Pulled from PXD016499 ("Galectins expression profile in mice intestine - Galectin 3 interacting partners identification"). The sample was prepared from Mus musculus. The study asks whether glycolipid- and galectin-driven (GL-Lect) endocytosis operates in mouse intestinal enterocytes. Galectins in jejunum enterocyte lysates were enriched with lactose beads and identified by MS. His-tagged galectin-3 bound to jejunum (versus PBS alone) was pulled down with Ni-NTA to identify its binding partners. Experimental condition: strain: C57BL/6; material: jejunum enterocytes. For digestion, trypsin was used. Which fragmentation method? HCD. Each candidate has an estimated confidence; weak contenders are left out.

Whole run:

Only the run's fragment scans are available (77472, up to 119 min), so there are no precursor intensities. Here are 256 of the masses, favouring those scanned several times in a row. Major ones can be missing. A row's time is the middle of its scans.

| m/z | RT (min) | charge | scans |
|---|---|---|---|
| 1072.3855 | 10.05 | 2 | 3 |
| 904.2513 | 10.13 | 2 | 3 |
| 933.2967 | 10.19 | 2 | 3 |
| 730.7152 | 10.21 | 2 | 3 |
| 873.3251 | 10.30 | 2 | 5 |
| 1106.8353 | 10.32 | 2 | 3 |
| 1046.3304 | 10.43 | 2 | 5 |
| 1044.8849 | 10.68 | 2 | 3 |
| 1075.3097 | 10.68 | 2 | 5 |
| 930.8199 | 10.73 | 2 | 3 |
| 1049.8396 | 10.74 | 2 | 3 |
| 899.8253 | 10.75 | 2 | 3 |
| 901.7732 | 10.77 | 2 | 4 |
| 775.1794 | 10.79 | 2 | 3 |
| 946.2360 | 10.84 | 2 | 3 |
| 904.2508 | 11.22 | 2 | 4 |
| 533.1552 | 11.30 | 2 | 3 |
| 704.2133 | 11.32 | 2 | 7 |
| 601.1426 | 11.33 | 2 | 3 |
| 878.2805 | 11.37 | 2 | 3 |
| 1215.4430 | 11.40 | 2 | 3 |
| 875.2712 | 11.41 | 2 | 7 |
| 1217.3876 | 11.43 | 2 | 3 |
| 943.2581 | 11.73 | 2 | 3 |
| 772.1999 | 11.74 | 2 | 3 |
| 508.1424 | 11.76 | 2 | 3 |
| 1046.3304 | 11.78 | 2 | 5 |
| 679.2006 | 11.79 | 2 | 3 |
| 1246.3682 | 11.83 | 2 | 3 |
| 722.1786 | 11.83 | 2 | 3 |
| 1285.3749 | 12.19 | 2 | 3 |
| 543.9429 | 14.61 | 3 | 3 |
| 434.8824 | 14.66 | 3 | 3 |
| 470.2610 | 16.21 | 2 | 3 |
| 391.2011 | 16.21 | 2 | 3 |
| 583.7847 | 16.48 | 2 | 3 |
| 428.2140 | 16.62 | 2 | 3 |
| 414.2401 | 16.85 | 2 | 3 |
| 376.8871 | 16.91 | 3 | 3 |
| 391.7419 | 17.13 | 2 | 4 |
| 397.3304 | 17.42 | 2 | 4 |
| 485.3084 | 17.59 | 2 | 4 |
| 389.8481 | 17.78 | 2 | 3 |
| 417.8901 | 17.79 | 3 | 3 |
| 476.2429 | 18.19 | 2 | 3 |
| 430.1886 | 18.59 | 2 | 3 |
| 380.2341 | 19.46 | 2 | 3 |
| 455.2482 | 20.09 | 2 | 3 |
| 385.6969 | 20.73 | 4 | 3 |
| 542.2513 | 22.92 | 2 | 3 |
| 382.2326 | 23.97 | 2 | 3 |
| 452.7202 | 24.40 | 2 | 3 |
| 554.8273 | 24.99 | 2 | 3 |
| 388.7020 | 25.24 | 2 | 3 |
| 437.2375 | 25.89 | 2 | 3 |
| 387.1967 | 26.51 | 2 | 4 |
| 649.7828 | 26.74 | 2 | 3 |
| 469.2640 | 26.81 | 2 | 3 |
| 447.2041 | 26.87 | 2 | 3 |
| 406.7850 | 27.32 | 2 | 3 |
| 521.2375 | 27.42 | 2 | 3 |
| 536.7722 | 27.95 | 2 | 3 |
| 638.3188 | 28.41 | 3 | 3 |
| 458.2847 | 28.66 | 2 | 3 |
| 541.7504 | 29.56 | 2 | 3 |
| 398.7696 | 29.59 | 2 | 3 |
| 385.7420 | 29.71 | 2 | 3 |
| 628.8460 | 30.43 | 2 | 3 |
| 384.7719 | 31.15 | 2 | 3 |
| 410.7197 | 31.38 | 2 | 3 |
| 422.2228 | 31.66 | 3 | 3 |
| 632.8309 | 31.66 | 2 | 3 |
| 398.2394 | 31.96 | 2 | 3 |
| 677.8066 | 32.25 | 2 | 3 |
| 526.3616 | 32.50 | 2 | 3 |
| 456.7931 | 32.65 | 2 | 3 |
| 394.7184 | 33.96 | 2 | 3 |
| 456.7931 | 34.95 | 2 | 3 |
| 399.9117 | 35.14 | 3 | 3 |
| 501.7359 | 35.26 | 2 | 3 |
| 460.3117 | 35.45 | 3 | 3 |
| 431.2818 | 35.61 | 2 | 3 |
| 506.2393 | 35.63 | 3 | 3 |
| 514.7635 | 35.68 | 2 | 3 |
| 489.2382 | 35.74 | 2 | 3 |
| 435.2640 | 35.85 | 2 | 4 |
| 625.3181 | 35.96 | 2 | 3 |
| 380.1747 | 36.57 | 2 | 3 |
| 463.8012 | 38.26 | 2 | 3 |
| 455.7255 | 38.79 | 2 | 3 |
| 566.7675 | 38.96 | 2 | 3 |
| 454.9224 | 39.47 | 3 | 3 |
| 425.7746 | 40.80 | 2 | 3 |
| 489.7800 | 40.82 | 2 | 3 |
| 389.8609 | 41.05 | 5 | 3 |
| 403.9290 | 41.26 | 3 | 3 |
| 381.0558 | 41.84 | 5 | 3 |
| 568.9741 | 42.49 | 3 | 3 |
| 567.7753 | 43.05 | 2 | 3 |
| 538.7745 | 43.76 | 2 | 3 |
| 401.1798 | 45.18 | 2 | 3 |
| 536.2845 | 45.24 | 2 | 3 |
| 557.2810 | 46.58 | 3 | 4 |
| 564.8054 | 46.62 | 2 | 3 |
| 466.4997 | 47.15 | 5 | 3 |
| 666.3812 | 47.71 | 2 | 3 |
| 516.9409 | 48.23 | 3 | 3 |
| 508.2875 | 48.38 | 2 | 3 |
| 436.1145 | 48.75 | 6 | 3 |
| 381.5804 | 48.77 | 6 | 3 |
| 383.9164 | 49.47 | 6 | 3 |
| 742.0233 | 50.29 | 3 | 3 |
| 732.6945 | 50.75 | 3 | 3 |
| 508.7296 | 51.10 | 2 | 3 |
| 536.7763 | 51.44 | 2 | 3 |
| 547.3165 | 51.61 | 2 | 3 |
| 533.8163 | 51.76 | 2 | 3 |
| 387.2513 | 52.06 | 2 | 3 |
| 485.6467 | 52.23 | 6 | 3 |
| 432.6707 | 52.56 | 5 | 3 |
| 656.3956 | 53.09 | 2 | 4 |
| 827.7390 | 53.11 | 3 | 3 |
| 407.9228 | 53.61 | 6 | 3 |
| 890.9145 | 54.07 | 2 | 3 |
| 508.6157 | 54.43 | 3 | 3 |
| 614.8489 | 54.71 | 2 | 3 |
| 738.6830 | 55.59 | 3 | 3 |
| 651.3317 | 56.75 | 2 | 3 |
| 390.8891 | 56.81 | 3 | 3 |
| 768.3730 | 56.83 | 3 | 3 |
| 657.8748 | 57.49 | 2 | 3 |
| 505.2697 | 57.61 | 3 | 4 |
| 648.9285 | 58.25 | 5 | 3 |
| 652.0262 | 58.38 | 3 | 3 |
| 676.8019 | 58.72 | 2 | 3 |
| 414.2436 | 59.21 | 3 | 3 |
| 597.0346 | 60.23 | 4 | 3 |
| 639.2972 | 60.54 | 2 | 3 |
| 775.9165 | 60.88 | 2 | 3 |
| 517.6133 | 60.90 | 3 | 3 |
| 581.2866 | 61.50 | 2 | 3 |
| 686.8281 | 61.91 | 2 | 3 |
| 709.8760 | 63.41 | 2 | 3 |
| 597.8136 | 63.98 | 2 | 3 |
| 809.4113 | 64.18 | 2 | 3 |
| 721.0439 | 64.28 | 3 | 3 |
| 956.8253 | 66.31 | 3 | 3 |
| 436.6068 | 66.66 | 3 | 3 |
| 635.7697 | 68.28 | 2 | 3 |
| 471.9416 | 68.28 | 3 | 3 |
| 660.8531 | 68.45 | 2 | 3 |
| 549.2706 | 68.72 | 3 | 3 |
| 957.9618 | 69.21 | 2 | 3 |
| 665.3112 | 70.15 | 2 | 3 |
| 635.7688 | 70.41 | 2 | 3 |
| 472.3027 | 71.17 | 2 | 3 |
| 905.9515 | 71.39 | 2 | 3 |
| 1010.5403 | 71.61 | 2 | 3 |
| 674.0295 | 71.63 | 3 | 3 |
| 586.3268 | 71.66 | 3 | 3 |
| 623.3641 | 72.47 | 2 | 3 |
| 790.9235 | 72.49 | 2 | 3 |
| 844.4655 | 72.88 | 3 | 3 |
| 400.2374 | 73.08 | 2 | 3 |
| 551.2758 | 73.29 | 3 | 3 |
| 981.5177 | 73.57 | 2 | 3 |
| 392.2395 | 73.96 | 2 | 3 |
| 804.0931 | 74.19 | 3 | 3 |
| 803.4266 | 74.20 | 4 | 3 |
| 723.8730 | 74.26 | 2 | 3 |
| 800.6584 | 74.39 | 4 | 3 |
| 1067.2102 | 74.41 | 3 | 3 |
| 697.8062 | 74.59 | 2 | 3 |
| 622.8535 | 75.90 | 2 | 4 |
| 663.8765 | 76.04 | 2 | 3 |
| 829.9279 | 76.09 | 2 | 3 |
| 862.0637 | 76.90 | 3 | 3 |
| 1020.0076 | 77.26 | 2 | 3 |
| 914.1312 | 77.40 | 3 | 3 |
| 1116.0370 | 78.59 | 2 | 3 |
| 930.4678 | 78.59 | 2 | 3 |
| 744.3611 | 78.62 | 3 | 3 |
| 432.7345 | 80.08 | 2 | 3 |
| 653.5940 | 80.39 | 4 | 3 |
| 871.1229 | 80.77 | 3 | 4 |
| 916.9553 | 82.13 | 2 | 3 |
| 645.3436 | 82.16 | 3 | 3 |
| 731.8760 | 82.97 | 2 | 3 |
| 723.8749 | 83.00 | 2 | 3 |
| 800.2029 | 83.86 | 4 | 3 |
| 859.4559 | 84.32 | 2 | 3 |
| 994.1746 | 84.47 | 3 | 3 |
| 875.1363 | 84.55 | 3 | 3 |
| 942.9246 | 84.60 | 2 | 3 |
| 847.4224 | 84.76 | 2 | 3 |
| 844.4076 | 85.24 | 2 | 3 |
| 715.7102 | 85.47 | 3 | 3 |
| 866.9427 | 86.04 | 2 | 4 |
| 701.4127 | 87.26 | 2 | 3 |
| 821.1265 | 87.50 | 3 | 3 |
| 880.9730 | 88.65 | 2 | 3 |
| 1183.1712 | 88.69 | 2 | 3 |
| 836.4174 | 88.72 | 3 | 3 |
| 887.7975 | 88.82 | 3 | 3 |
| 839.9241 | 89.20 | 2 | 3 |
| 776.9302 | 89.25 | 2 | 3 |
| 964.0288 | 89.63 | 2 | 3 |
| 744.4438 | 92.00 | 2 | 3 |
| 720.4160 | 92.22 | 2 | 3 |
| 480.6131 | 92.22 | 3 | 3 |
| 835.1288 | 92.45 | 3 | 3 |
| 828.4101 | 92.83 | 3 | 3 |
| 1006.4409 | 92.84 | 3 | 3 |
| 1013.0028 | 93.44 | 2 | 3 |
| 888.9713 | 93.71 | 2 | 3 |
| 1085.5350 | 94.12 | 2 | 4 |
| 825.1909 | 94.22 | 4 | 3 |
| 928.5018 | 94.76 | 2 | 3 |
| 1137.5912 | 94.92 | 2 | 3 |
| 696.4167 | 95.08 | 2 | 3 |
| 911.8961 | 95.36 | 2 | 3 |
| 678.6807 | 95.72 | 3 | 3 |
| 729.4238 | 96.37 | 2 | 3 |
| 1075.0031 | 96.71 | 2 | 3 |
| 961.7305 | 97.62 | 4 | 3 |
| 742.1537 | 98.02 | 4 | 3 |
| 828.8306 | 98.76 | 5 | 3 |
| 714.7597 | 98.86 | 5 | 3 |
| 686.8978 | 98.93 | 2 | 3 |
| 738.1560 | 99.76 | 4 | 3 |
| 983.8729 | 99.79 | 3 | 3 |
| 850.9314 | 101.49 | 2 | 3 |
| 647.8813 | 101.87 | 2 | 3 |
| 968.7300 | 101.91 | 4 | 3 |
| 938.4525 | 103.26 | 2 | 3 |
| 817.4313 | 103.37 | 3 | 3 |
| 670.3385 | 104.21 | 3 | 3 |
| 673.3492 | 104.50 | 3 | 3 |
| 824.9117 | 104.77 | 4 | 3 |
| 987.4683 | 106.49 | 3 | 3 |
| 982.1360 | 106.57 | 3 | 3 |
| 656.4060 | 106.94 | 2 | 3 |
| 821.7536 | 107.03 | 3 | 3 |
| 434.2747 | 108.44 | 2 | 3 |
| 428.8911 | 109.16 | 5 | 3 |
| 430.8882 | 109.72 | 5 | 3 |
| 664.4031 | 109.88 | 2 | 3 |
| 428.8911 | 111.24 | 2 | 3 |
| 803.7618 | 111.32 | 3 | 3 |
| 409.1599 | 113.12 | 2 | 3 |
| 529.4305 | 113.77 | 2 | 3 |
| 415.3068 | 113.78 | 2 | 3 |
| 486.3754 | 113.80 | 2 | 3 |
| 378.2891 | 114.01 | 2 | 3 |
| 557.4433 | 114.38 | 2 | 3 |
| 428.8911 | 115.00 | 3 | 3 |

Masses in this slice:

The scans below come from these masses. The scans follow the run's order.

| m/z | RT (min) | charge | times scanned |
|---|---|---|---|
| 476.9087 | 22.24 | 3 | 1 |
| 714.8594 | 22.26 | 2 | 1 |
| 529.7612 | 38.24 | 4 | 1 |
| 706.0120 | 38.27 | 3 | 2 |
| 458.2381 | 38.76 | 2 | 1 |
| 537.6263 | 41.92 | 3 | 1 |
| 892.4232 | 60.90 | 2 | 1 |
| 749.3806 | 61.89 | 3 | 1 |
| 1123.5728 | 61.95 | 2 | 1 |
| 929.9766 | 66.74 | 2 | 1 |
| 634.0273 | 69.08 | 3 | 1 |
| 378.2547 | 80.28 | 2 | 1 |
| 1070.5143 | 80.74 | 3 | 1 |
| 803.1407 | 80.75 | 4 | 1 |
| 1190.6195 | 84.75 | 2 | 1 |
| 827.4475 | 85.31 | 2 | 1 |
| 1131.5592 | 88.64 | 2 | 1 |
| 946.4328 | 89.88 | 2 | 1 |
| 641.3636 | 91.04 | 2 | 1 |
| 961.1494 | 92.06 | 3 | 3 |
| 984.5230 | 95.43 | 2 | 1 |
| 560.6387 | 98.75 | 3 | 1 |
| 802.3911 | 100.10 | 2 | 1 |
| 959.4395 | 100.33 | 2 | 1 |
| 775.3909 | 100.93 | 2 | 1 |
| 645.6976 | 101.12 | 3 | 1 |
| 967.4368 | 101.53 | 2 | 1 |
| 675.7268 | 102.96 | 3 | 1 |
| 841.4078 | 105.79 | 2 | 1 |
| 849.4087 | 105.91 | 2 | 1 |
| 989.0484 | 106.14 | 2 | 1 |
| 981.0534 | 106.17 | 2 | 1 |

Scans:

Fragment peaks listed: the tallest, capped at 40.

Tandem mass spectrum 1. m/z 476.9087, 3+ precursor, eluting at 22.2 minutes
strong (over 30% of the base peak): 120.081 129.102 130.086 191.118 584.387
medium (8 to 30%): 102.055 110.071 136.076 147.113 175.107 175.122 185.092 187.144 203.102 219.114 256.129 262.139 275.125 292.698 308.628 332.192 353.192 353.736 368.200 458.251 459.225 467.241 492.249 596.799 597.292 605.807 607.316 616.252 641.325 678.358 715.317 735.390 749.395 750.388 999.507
Labelled peaks:
120.08: imm F
129.10: y1-H2O
191.12: a2
130.09: y1-NH3
147.11: y1
110.07: imm H
605.81: y10++
262.14: y2
597.29: y10-NH3++
219.11: b2
102.06: imm E
641.33: y11++
596.80: y10-H2O++
999.51: y8
Matches:
#1 FAPNHTKELEDK | very likely

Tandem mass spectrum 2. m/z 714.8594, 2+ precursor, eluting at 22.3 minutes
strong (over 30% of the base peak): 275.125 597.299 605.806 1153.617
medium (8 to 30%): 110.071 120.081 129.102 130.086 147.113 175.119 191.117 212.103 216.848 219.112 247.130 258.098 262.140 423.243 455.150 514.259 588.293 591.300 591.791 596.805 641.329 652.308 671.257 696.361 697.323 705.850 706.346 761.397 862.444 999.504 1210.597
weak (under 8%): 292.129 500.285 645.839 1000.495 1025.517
The same neutral mass as scan 1, at another charge and at about the same time. Recurring here: scan 1's b2, y1, y2, y8, y10++ and y11++.
Labelled peaks:
605.81: y10++
597.30: y10-NH3++
129.10: y1-H2O
262.14: y2
110.07: imm H
147.11: y1
120.08: imm F
641.33: y11++
596.81: y10-H2O++
1210.60: y10
706.35: parent-NH3++
191.12: a2
862.44: y7
212.10: internal PN
999.50: y8
219.11: b2
130.09: y1-NH3
705.85: parent-H2O++
761.40: y6
Matches:
#1 FAPNHTKELEDK | near certain

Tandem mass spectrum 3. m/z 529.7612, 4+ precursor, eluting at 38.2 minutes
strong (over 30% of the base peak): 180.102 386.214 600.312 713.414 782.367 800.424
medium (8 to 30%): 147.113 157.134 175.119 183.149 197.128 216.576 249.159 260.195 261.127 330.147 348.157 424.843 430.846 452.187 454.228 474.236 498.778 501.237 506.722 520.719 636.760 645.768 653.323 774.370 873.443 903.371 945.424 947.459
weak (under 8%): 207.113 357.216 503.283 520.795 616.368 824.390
Labelled peaks:
713.41: y6
636.76: b11-H2O++
520.72: b9++
454.23: internal PLQD
430.85: b11+++
260.20: y2
452.19: b4
645.77: b11++
903.37: b8
147.11: y1
503.28: y4
616.37: y5
357.22: y6++
Matches:
#1 HGEQHEGQHYSIPLQDLK | near certain

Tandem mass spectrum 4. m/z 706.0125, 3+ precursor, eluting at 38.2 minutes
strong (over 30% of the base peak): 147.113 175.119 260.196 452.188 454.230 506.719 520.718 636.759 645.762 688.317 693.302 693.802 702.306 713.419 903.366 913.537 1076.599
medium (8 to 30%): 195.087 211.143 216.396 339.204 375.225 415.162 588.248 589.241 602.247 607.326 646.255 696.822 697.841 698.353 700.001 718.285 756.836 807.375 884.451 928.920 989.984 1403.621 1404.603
Same neutral mass as scan 3, at another charge and at about the same time. Shared peaks include that scan's b4, b8, b9++, b11++, y1, y2 and y6.
Labelled peaks:
713.42: y6
454.23: internal PLQD
260.20: y2
520.72: b9++
636.76: b11-H2O++
147.11: y1
913.54: y8
645.76: b11++
903.37: b8
702.31: b12++
693.80: b12-NH3++
693.30: b12-H2O++
1076.60: y9
452.19: b4
928.92: b16++
807.38: b14++
195.09: b2
602.25: b10++
989.98: y17++
1403.62: b12
607.33: y10++
589.24: b5
375.23: y3
700.00: parent-H2O+++
339.20: internal PLQ
718.29: b6
211.14: internal IP
Matches:
#1 HGEQHEGQHYSIPLQDLK | near certain

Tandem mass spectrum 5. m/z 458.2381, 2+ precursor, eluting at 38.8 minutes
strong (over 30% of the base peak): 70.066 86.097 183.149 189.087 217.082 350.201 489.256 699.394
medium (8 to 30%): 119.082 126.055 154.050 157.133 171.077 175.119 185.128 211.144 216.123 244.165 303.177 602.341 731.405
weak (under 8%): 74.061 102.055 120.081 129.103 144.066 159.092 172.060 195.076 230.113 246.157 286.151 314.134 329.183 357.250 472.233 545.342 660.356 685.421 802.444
Labelled peaks:
189.09: a2
183.15: internal PI-CO
489.26: y3
350.20: y5++
699.39: y5
70.07: imm P
217.08: b2
86.10: imm L/I
602.34: y4
211.14: internal PI
175.12: y1
303.18: y2
102.06: imm E
472.23: y3-NH3
159.09: imm W
286.15: y2-NH3
314.13: b3
Matches:
#1 SEPIWQR | near certain

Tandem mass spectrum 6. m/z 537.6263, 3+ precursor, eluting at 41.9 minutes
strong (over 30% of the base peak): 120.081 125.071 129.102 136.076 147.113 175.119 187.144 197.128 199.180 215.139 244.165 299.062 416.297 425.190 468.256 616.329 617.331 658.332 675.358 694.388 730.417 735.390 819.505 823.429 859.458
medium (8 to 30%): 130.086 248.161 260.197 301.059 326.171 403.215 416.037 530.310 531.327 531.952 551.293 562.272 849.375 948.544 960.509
Labelled peaks:
823.43: y6
136.08: imm Y
694.39: y5
175.12: y1
675.36: b5
658.33: b5-NH3
416.30: y3
562.27: b4
531.33: y4
531.95: parent-NH3+++
403.22: y6-H2O++
Matches:
#1 (+42.01)-HRPELIEYDKLR | toss-up

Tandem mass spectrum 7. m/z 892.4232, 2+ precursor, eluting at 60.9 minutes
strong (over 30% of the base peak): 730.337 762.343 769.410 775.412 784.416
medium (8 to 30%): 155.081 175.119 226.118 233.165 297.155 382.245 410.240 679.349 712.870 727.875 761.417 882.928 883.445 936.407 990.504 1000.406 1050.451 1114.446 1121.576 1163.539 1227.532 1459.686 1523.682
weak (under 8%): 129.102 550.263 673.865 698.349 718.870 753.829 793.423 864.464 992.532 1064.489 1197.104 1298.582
Labelled peaks:
762.34: y14++
297.16: internal PGAA
226.12: internal PGA
233.17: a2
175.12: y1
1050.45: y9-CH4SO
1114.45: y9
1163.54: y10-CH4SO
410.24: internal PGAAL
1000.41: y8
936.41: y8-CH4SO
1523.68: y14
1459.69: y14-CH4SO
1227.53: y10
753.83: y14-NH3++
550.26: y4
Matches:
#1 FIPGAALNSM(+15.99)TDM(+15.99)LDR | very likely

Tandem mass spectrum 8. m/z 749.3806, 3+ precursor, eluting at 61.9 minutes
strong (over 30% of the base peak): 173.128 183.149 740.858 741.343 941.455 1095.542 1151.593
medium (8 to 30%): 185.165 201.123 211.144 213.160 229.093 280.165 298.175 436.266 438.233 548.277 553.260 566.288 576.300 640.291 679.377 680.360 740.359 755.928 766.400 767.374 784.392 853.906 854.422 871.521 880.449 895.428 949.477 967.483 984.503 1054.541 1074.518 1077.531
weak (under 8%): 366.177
Labelled peaks:
941.46: y8
1151.59: y10
741.34: y6
173.13: a2
1095.54: b10
183.15: internal PI-CO
740.86: y13++
854.42: y7
201.12: b2
1077.53: b10-H2O
679.38: b6
640.29: y5
576.30: y10++
566.29: b5
1054.54: y9
967.48: b9
211.14: internal PI
949.48: b9-H2O
880.45: b8
766.40: b7
298.18: internal PIS
548.28: b10++
280.17: internal PIS-H2O
553.26: y4
438.23: y3
366.18: internal DLH
Matches:
#1 TVDLHISNSQPISLTSDQYK | near certain

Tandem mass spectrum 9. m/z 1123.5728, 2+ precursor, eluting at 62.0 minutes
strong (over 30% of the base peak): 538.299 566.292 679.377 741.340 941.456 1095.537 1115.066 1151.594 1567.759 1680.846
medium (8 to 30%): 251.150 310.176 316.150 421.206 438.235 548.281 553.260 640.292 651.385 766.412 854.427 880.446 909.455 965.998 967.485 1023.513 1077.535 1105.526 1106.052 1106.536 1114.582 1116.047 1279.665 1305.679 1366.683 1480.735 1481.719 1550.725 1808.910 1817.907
Same neutral mass as scan 8, at another charge and at about the same time. The peaks in common include that scan's b10++, y3, y4, y5, y6, y7, y8 and y10.
Labelled peaks:
1151.59: y10
566.29: b5
1567.76: y14
679.38: b6
941.46: y8
741.34: y6
1095.54: b10
1115.07: parent-NH3++
538.30: a5
1680.85: y15
909.46: y16++
640.29: y5
316.15: b3
1077.54: b10-H2O
766.41: b7
1305.68: b12
1480.74: y13
966.00: y17++
854.43: y7
438.24: y3
251.15: internal LH
310.18: y2
1366.68: y12
967.49: b9
1023.51: y18++
880.45: b8
651.39: a6
1279.67: y11
553.26: y4
421.21: y3-NH3
1817.91: y16
1550.73: y14-NH3
548.28: b10++
1808.91: b17
Matches:
#1 TVDLHISNSQPISLTSDQYK | near certain

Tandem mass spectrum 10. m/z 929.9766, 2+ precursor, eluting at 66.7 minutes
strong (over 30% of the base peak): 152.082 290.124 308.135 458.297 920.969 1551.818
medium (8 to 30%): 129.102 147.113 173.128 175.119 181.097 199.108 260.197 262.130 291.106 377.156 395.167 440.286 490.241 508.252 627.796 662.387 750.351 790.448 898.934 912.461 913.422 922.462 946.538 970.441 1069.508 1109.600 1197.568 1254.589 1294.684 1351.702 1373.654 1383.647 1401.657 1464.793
Labelled peaks:
458.30: y4
920.97: parent-H2O++
152.08: a1
308.14: b2
1551.82: y15
290.12: b2-H2O
1401.66: b13
1351.70: y13
662.39: y6
1069.51: b10
946.54: y9
129.10: y1-H2O
913.42: b8
260.20: y2
395.17: b3
750.35: b7
147.11: y1
1109.60: y10
377.16: b3-H2O
790.45: y7
1254.59: b12
1197.57: b11
490.24: b4-H2O
627.80: b12++
440.29: y4-H2O
181.10: internal PT-H2O
970.44: b9
1383.65: b13-H2O
1294.68: y12
1464.79: y14
508.25: b4
291.11: b2-NH3
1373.65: a13
199.11: internal PT
Matches:
#1 (+42.01)-HQSLGGQYGVQGFPTIK | toss-up

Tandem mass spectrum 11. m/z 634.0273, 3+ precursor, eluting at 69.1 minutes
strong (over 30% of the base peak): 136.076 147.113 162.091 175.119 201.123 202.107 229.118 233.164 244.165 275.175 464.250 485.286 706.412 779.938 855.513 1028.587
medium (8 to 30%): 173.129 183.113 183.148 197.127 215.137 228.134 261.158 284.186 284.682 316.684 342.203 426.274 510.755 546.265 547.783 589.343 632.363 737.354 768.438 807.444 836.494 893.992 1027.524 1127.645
Labelled peaks:
136.08: imm Y
201.12: a2
706.41: y13++
779.94: y14++
147.11: y1
229.12: b2
464.25: y4
1028.59: y9
836.49: y15++
893.99: y16++
1127.65: y10
342.20: b3
Matches:
#1 LDLFANVVHVKSLPGYK | near certain

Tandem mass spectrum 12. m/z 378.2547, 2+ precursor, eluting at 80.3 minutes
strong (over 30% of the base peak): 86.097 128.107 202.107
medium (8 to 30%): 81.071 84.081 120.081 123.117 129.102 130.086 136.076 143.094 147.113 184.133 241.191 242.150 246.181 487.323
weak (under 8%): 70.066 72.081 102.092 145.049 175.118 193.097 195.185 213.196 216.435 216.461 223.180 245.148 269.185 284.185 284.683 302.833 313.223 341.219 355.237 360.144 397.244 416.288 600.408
Labelled peaks:
128.11: a1
86.10: imm L/I
241.19: a2
487.32: y5
242.15: internal IAG
147.11: y1
246.18: y2
84.08: imm K-NH3
129.10: y1-H2O
130.09: y1-NH3
600.41: y6
72.08: imm V
269.19: b2
397.24: b4
341.22: internal AGLV
416.29: y4
Matches:
#1 (+42.01)-IIAGLVK | very likely

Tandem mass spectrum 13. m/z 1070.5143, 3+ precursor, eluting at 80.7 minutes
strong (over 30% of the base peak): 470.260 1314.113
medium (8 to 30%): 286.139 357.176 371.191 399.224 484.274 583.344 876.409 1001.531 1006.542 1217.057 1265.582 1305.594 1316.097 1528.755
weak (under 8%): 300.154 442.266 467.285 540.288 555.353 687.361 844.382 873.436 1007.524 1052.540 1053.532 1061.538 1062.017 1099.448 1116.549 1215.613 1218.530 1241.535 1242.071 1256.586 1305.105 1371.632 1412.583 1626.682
Labelled peaks:
1314.11: y22++
470.26: b5
1265.58: y21++
1528.76: y12
1305.59: y22-NH3++
1217.06: y20++
1001.53: y7
286.14: internal VDA
399.22: b4
583.34: b6
442.27: a5
540.29: y4
1215.61: y9
1305.11: y22-H2O++
300.15: internal DAL
687.36: y5
873.44: y6
1116.55: y8
1256.59: y21-H2O++
555.35: a6
Matches:
#1 AIVDALPPPC(+57.02)ESAC(+57.02)SLPTDVDKWFHQQK | very likely

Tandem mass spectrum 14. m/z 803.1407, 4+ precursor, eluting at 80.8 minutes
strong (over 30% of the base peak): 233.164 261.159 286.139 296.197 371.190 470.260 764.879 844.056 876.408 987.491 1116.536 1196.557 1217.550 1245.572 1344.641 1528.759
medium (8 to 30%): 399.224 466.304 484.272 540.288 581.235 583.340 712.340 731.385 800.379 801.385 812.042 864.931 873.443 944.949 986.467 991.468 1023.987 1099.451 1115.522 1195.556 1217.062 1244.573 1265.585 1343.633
Same neutral mass as scan 13, at another charge and at about the same time. Shared peaks include scan 13's b4, b5, b6, y4, y6, y12, y20++ and y21++.
Labelled peaks:
876.41: y22+++
764.88: y12++
844.06: y21+++
470.26: b5
1528.76: y12
286.14: internal VDA
1217.06: y20++
944.95: y15++
583.34: b6
399.22: b4
873.44: y6
1265.59: y21++
864.93: y14++
581.24: internal PPPC(+57.02)E
540.29: y4
1023.99: y17++
Matches:
#1 AIVDALPPPC(+57.02)ESAC(+57.02)SLPTDVDKWFHQQK | very likely

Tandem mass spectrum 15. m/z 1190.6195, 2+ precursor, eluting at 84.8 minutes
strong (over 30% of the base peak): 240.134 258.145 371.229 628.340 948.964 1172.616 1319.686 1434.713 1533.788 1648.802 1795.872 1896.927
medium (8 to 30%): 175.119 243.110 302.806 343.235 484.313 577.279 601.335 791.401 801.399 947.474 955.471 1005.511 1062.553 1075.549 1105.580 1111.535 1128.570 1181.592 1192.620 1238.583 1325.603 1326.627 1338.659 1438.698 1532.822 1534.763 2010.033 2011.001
Labelled peaks:
1172.62: y10
371.23: b4
1896.93: y16
1434.71: y12
240.13: b3-H2O
258.15: b3
1319.69: y11
1795.87: y15
1648.80: y14
1533.79: y13
948.96: y16++
343.24: a4
2010.03: y17
1005.51: y17++
947.47: y8
577.28: y5
484.31: b5
801.40: y7-NH3
1075.55: y9
Matches:
#1 GSLIITFDVDFPKEQLTEEAK | near certain

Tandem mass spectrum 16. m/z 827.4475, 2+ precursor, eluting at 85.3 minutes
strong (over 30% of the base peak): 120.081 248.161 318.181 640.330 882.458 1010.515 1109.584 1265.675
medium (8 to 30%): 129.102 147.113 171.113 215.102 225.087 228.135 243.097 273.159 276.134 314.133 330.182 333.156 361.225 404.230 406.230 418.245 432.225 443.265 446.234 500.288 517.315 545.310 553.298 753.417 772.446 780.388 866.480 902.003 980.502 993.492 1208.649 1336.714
Labelled peaks:
120.08: imm F
1109.58: y10
1010.52: y9
640.33: y6
1265.68: y12
318.18: b3
882.46: y8
248.16: y2
517.32: a6
753.42: y7
276.13: internal GFA
553.30: y5
406.23: y4
228.14: internal VQ
1336.71: y13
993.49: y9-NH3
129.10: y1-H2O
545.31: b6
171.11: b2
333.16: internal GFAG
1208.65: y11
147.11: y1
Matches:
#1 LGFAGVVQEISFGTTK | near certain

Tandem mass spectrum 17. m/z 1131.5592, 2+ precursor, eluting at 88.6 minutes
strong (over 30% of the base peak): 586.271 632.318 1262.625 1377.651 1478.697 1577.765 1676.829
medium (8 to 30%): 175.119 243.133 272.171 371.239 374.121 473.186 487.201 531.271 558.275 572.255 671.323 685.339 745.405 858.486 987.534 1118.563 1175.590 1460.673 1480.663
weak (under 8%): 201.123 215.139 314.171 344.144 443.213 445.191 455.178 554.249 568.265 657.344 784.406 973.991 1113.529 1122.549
Labelled peaks:
1478.70: y13
1577.77: y14
1676.83: y15
1377.65: y12
586.27: b5
1262.63: y11
632.32: y5
685.34: b6
487.20: b4
1175.59: y10
272.17: y2
473.19: internal EEDV
558.28: a5
243.13: b2
858.49: y7
175.12: y1
745.41: y6
987.53: y8
531.27: y4
374.12: internal EED
1460.67: y13-H2O
1118.56: y9
371.24: y3
344.14: internal EDV
784.41: b7
215.14: a2
314.17: internal DVV
443.21: internal EDVV
1122.55: parent-H2O++
201.12: internal VT
657.34: a6
568.27: b5-H2O
Matches:
#1 IEEDVVVTDSGMELLTC(+57.02)VPR | near certain

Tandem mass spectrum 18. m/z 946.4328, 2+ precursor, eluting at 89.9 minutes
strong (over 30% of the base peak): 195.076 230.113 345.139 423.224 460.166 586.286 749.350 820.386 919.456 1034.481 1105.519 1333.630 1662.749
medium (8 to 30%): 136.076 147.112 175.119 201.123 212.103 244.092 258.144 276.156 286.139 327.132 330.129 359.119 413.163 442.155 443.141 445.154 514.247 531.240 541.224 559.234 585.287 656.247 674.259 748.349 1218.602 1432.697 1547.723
Labelled peaks:
230.11: b2
1105.52: y9
586.29: y4
1333.63: y11
460.17: b4
820.39: y6
423.22: y3
749.35: y5
1034.48: y8
1662.75: y14
345.14: b3
919.46: y7
1218.60: y10
136.08: imm Y
674.26: b6
445.15: internal DDVD
258.14: y2-H2O
531.24: a5
1432.70: y12
559.23: b5
359.12: internal QDD
147.11: y1
212.10: b2-H2O
276.16: y2
330.13: internal DDV
656.25: b6-H2O
541.22: b5-H2O
442.16: b4-H2O
443.14: b4-NH3
244.09: internal QD
327.13: b3-H2O
1547.72: y13
286.14: internal ADV
Matches:
#1 TQDDVDIADVAYYFEK | near certain

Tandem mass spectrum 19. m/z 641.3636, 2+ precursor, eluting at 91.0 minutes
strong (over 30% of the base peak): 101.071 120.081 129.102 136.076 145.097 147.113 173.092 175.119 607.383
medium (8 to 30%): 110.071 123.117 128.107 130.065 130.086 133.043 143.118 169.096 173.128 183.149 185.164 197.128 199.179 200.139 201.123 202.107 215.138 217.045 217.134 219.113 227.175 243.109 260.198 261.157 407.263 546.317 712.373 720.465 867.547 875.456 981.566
Labelled peaks:
120.08: imm F
147.11: y1
145.10: a2
129.10: y1-H2O
101.07: imm Q
173.09: b2
607.38: y5
720.47: y6
130.09: y1-NH3
407.26: y3
546.32: y9-H2O++
260.20: y2
867.55: y7
981.57: y8
173.13: internal LS-CO
201.12: internal LS
261.16: internal FL
875.46: b8
243.11: internal QN
Matches:
#1 TAQNFLSIFLK | near certain

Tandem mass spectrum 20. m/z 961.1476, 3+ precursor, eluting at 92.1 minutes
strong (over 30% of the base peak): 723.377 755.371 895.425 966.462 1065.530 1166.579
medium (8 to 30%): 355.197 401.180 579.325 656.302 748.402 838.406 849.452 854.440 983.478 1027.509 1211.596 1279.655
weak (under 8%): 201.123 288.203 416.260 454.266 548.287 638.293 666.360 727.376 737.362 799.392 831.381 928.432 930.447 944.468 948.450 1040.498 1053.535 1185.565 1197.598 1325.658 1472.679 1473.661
Labelled peaks: no ion series assigned
Matches: unidentified

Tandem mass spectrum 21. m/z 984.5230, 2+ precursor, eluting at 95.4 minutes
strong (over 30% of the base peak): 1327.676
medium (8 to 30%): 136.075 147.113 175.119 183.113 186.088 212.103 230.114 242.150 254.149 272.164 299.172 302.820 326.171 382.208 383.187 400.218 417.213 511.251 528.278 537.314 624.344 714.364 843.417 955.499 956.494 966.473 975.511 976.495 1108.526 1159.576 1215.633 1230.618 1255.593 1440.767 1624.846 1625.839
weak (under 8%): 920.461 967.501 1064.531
Labelled peaks:
1327.68: y11
175.12: y1
136.08: imm Y
299.17: internal LGQ
1440.77: y12
975.51: parent-H2O++
624.34: b6-NH3
1159.58: y9
400.22: b4
383.19: b4-NH3
511.25: b5-NH3
326.17: b3-NH3
1625.84: y14
956.49: y7 isotope
242.15: internal QL
230.11: b2
528.28: b5
955.50: y7
714.36: y5
382.21: b4-H2O
212.10: b2-H2O
186.09: internal GQ
1230.62: y10
Matches:
#1 QTLGQLPAGFIQYFTQR | near certain

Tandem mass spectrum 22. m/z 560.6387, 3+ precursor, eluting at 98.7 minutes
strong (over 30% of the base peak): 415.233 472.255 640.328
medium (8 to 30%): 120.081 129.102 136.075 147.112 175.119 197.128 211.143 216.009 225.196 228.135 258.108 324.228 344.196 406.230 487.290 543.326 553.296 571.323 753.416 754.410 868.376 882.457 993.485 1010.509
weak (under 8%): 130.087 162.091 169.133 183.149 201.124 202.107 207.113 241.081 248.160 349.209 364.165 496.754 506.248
Against scan 16, the neutral mass is about 26.01 Da heavier. Shared peaks include scan 16's y1, y2, y4, y5, y6, y7, y8 and y9. Moved by the same mass: scan 16's b2 to 197.13, b3 to 344.20, b6 to 571.32.
Labelled peaks:
472.26: b5
640.33: y6
415.23: b4
571.32: b6
197.13: b2
344.20: b3
120.08: imm F
753.42: y7
882.46: y8
406.23: y4
993.49: y9-NH3
553.30: y5
228.14: internal VQ
129.10: y1-H2O
1010.51: y9
147.11: y1
258.11: internal QE
543.33: a6
130.09: y1-NH3
248.16: y2
201.12: internal IS
496.75: y9-H2O++
169.13: a2
349.21: y3
Matches:
#1 (+26.02)-LGFAGVVQEISFGTTK | very likely

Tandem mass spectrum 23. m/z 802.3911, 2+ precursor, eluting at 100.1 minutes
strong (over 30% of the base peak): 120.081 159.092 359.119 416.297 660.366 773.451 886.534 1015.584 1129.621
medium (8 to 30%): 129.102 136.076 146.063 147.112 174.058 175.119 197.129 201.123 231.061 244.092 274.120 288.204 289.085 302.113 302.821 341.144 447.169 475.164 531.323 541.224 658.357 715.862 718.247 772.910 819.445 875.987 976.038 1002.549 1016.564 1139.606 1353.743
Labelled peaks:
159.09: imm W
773.45: y6
416.30: y3
886.53: y7
1129.62: y9
1015.58: y8
660.37: y5
718.25: b5
174.06: b1
129.10: y1-H2O
244.09: internal NE
531.32: y4
274.12: internal DW-CO
475.16: b3
302.11: internal DW
147.11: y1
146.06: a1
658.36: y10++
289.09: b2
447.17: a3
715.86: y11++
Matches:
#1 (+42.01)-MDWNEILEDIRK | near certain

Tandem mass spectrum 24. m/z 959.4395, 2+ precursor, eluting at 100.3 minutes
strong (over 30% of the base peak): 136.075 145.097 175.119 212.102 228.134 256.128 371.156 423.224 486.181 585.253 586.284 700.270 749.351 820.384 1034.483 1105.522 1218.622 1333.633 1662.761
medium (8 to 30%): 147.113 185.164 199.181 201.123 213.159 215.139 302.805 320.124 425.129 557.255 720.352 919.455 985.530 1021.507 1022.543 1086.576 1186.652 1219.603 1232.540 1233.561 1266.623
Against scan 18, this peptide measures about 26.01 Da heavier. Shared peaks include that scan's y5, y6, y7, y8, y9, y10, y11 and y14. Shifted by that mass: that scan's b2 to 256.13, b3 to 371.16, b4 to 486.18, b5 to 585.25, b6 to 700.27.
Labelled peaks:
486.18: b4
256.13: b2
700.27: b6
1105.52: y9
136.08: imm Y
820.38: y6
1333.63: y11
586.28: y4
749.35: y5
423.22: y3
585.25: b5
1034.48: y8
1218.62: y10
1662.76: y14
228.13: a2
371.16: b3
147.11: y1
919.46: y7
557.26: a5
Matches:
#1 (+26.02)-TQDDVDIADVAYYFEK | very likely

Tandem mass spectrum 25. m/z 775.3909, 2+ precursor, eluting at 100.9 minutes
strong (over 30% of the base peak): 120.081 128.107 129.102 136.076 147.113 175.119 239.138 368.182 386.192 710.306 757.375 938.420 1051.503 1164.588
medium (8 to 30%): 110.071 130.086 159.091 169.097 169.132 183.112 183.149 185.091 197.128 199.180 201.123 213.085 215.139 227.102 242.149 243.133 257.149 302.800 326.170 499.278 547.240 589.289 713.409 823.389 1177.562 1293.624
Labelled peaks:
136.08: imm Y
175.12: y1
938.42: y7
1051.50: y8
128.11: a1
386.19: b3
368.18: b3-H2O
1164.59: y9
239.14: b2-H2O
710.31: y5
215.14: internal EL-CO
823.39: y6
243.13: internal EL
1293.62: y10
499.28: b4
257.15: b2
547.24: y4
Matches:
#1 (+42.01)-LTELLDLYQEDR | very likely

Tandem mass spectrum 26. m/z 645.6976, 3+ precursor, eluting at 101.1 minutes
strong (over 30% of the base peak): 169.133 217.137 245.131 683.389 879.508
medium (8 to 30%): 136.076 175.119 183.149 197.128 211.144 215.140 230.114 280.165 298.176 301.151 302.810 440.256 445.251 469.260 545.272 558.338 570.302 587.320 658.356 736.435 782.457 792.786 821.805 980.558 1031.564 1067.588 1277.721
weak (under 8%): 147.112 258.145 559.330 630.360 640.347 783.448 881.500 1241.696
Labelled peaks:
879.51: y7
169.13: internal PV-CO
217.14: a2
683.39: y5
245.13: b2
1067.59: y9
570.30: y4
183.15: internal PI-CO
658.36: b7
175.12: y1
440.26: y7++
782.46: y6
197.13: internal PV
230.11: internal TGA
1277.72: y11
211.14: internal PI
280.17: internal PIS-H2O
215.14: internal IT
298.18: internal PIS
980.56: y8
301.15: internal TGAA
469.26: y3
587.32: b6
630.36: y11-H2O++
559.33: a6
640.35: b7-H2O
Matches:
#1 LMITGAAPISTPVLTFFR | near certain

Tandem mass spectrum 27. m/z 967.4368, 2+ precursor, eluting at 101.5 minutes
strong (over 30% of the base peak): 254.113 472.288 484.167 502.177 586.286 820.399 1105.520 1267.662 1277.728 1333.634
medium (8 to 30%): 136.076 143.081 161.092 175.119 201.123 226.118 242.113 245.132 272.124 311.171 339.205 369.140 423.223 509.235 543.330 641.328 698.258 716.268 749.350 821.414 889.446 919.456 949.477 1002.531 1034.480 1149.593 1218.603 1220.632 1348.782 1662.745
Relative to scan 18, this peptide measures about 42.01 Da heavier. The peaks in common include scan 18's y4, y5, y7, y8, y9, y10, y11 and y14. Shifted by that mass: that scan's b2 to 272.12, b4 to 502.18, b6 to 716.27.
Labelled peaks:
254.11: b2-H2O
1105.52: y9
1333.63: y11
502.18: b4
586.29: y4
484.17: b4-H2O
749.35: y5
136.08: imm Y
1034.48: y8
272.12: b2
423.22: y3
509.24: y8-NH3++
919.46: y7
1218.60: y10
716.27: b6
698.26: b6-H2O
1662.75: y14
369.14: b3-H2O
Matches:
#1 (+42.01)-TQDDVDIADVAYYFEK | likely

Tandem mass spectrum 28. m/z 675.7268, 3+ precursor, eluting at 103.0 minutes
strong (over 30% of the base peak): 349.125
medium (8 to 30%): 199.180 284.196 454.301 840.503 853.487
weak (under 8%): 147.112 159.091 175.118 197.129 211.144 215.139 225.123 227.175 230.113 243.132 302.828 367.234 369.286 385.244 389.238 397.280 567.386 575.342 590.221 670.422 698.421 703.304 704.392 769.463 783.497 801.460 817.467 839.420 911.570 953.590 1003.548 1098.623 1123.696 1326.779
Labelled peaks:
159.09: imm W
817.47: y7
704.39: y6
215.14: a2
1003.55: y8
1098.62: y9-H2O
243.13: b2
575.34: y5
225.12: b2-H2O
147.11: y1
1326.78: y11
389.24: y3
Matches:
#1 (+42.01)-LSTQVKPLIWIESVIEK | toss-up

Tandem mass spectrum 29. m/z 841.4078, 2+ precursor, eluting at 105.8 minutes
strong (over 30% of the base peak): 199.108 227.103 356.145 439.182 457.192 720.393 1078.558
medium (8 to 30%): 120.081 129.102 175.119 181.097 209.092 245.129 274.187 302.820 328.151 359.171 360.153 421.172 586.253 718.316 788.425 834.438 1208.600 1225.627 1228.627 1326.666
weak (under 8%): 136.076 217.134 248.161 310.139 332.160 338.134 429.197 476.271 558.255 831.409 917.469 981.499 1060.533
Labelled peaks:
439.18: b4-H2O
1078.56: y9
227.10: b2
199.11: a2
356.15: b3
720.39: y6
457.19: b4
120.08: imm F
359.17: internal PFN
1225.63: y10
718.32: internal PFNPFD
834.44: y7
209.09: b2-H2O
1208.60: y10-NH3
328.15: a3
360.15: internal PFD
129.10: y1-H2O
1326.67: y11
586.25: b5-H2O
245.13: internal FP
429.20: a4
248.16: y2
338.13: b3-H2O
476.27: y4
217.13: internal FP-CO
981.50: y8
Matches:
#1 (+26.02)-EAETFPFNPFDLTK | very likely

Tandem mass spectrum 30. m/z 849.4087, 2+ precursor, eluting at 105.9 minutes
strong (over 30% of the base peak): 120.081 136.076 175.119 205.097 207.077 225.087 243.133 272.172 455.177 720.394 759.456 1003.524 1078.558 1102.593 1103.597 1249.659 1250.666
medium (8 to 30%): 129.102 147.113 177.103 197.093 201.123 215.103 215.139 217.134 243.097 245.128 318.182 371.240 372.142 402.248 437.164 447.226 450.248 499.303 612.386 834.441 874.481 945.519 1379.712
Labelled peaks:
1078.56: y9
120.08: imm F
455.18: b4-H2O
720.39: y6
225.09: b2-H2O
129.10: y1-H2O
372.14: b3
147.11: y1
243.10: b2
834.44: y7
215.10: a2
Matches:
#1 (+42.01)-EAETFPFNPFDLTK | long shot

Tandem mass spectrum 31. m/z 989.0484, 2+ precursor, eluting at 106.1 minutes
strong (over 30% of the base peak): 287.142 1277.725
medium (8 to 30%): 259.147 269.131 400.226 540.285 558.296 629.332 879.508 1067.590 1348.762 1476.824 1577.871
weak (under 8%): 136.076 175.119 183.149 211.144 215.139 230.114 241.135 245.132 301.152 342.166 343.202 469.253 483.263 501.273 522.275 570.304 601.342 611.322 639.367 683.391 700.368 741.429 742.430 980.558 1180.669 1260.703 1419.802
Relative to scan 26, this peptide measures about 42.01 Da heavier. Recurring here: scan 26's y1, y3, y4, y5, y7, y8, y9 and y11. Shifted by that mass: scan 26's b2 to 287.14, b6 to 629.33, b7 to 700.37.
Labelled peaks:
1277.73: y11
287.14: b2
259.15: a2
629.33: b6
540.29: b5-H2O
1348.76: y12
400.23: b3
879.51: y7
1067.59: y9
558.30: b5
1476.82: y14
1577.87: y15
269.13: b2-H2O
211.14: internal PI
501.27: b4
230.11: internal TGA
980.56: y8
175.12: y1
700.37: b7
611.32: b6-H2O
1419.80: y13
483.26: b4-H2O
301.15: internal TGAA
183.15: internal PI-CO
469.25: y3
570.30: y4
245.13: internal MI
601.34: a6
1180.67: y10
215.14: internal IT
1260.70: y11-NH3
683.39: y5
639.37: y11++
Matches:
#1 (+42.01)-LMITGAAPISTPVLTFFR | likely

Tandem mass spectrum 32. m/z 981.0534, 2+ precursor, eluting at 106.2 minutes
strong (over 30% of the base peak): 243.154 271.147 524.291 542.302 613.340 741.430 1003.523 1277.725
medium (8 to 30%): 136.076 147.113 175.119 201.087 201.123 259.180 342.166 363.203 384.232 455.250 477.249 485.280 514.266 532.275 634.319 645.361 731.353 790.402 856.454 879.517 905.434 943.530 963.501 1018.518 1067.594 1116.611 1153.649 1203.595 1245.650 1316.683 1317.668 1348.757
Relative to scan 26, the neutral mass is about 26.02 Da heavier. The peaks in common include scan 26's y1, y7, y9 and y11. Moved by the same mass: scan 26's b2 to 271.15, b6 to 613.34.
Labelled peaks:
1277.73: y11
271.15: b2
243.15: a2
613.34: b6
542.30: b5
524.29: b5-H2O
175.12: y1
384.23: b3
485.28: b4
1348.76: y12
1067.59: y9
879.52: y7
Matches:
#1 (+26.02)-LMITGAAPISTPVLTFFR | very likely

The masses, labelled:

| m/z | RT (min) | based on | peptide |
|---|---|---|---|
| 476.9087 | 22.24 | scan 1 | FAPNHTKELEDK |
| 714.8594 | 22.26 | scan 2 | FAPNHTKELEDK |
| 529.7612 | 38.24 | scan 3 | HGEQHEGQHYSIPLQDLK |
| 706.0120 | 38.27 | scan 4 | HGEQHEGQHYSIPLQDLK |
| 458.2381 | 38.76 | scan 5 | SEPIWQR |
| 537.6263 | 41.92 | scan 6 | (+42.01)-HRPELIEYDKLR (only a guess) |
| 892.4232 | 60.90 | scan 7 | FIPGAALNSM(+15.99)TDM(+15.99)LDR |
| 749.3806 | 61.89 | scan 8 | TVDLHISNSQPISLTSDQYK |
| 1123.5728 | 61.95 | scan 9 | TVDLHISNSQPISLTSDQYK |
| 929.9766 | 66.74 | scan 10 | (+42.01)-HQSLGGQYGVQGFPTIK (uncertain) |
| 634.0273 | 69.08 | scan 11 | LDLFANVVHVKSLPGYK |
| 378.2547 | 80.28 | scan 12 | (+42.01)-IIAGLVK |
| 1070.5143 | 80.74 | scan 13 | AIVDALPPPC(+57.02)ESAC(+57.02)SLPTDVDKWFHQQK |
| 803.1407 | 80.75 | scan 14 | AIVDALPPPC(+57.02)ESAC(+57.02)SLPTDVDKWFHQQK |
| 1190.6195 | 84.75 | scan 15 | GSLIITFDVDFPKEQLTEEAK |
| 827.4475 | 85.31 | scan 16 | LGFAGVVQEISFGTTK |
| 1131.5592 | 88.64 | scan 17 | IEEDVVVTDSGMELLTC(+57.02)VPR |
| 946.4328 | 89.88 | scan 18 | TQDDVDIADVAYYFEK |
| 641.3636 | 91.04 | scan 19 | TAQNFLSIFLK |
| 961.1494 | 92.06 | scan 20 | unassigned |
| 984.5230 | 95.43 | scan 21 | QTLGQLPAGFIQYFTQR |
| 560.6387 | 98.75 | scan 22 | (+26.02)-LGFAGVVQEISFGTTK |
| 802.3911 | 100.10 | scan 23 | (+42.01)-MDWNEILEDIRK |
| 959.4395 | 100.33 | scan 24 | (+26.02)-TQDDVDIADVAYYFEK |
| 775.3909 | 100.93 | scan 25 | (+42.01)-LTELLDLYQEDR |
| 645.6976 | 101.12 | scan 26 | LMITGAAPISTPVLTFFR |
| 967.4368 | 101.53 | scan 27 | (+42.01)-TQDDVDIADVAYYFEK (uncertain) |
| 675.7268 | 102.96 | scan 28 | (+42.01)-LSTQVKPLIWIESVIEK (only a guess) |
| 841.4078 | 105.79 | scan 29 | (+26.02)-EAETFPFNPFDLTK |
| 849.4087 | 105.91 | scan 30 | (+42.01)-EAETFPFNPFDLTK (only a guess) |
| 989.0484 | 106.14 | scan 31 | (+42.01)-LMITGAAPISTPVLTFFR (uncertain) |
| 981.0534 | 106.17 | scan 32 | (+26.02)-LMITGAAPISTPVLTFFR |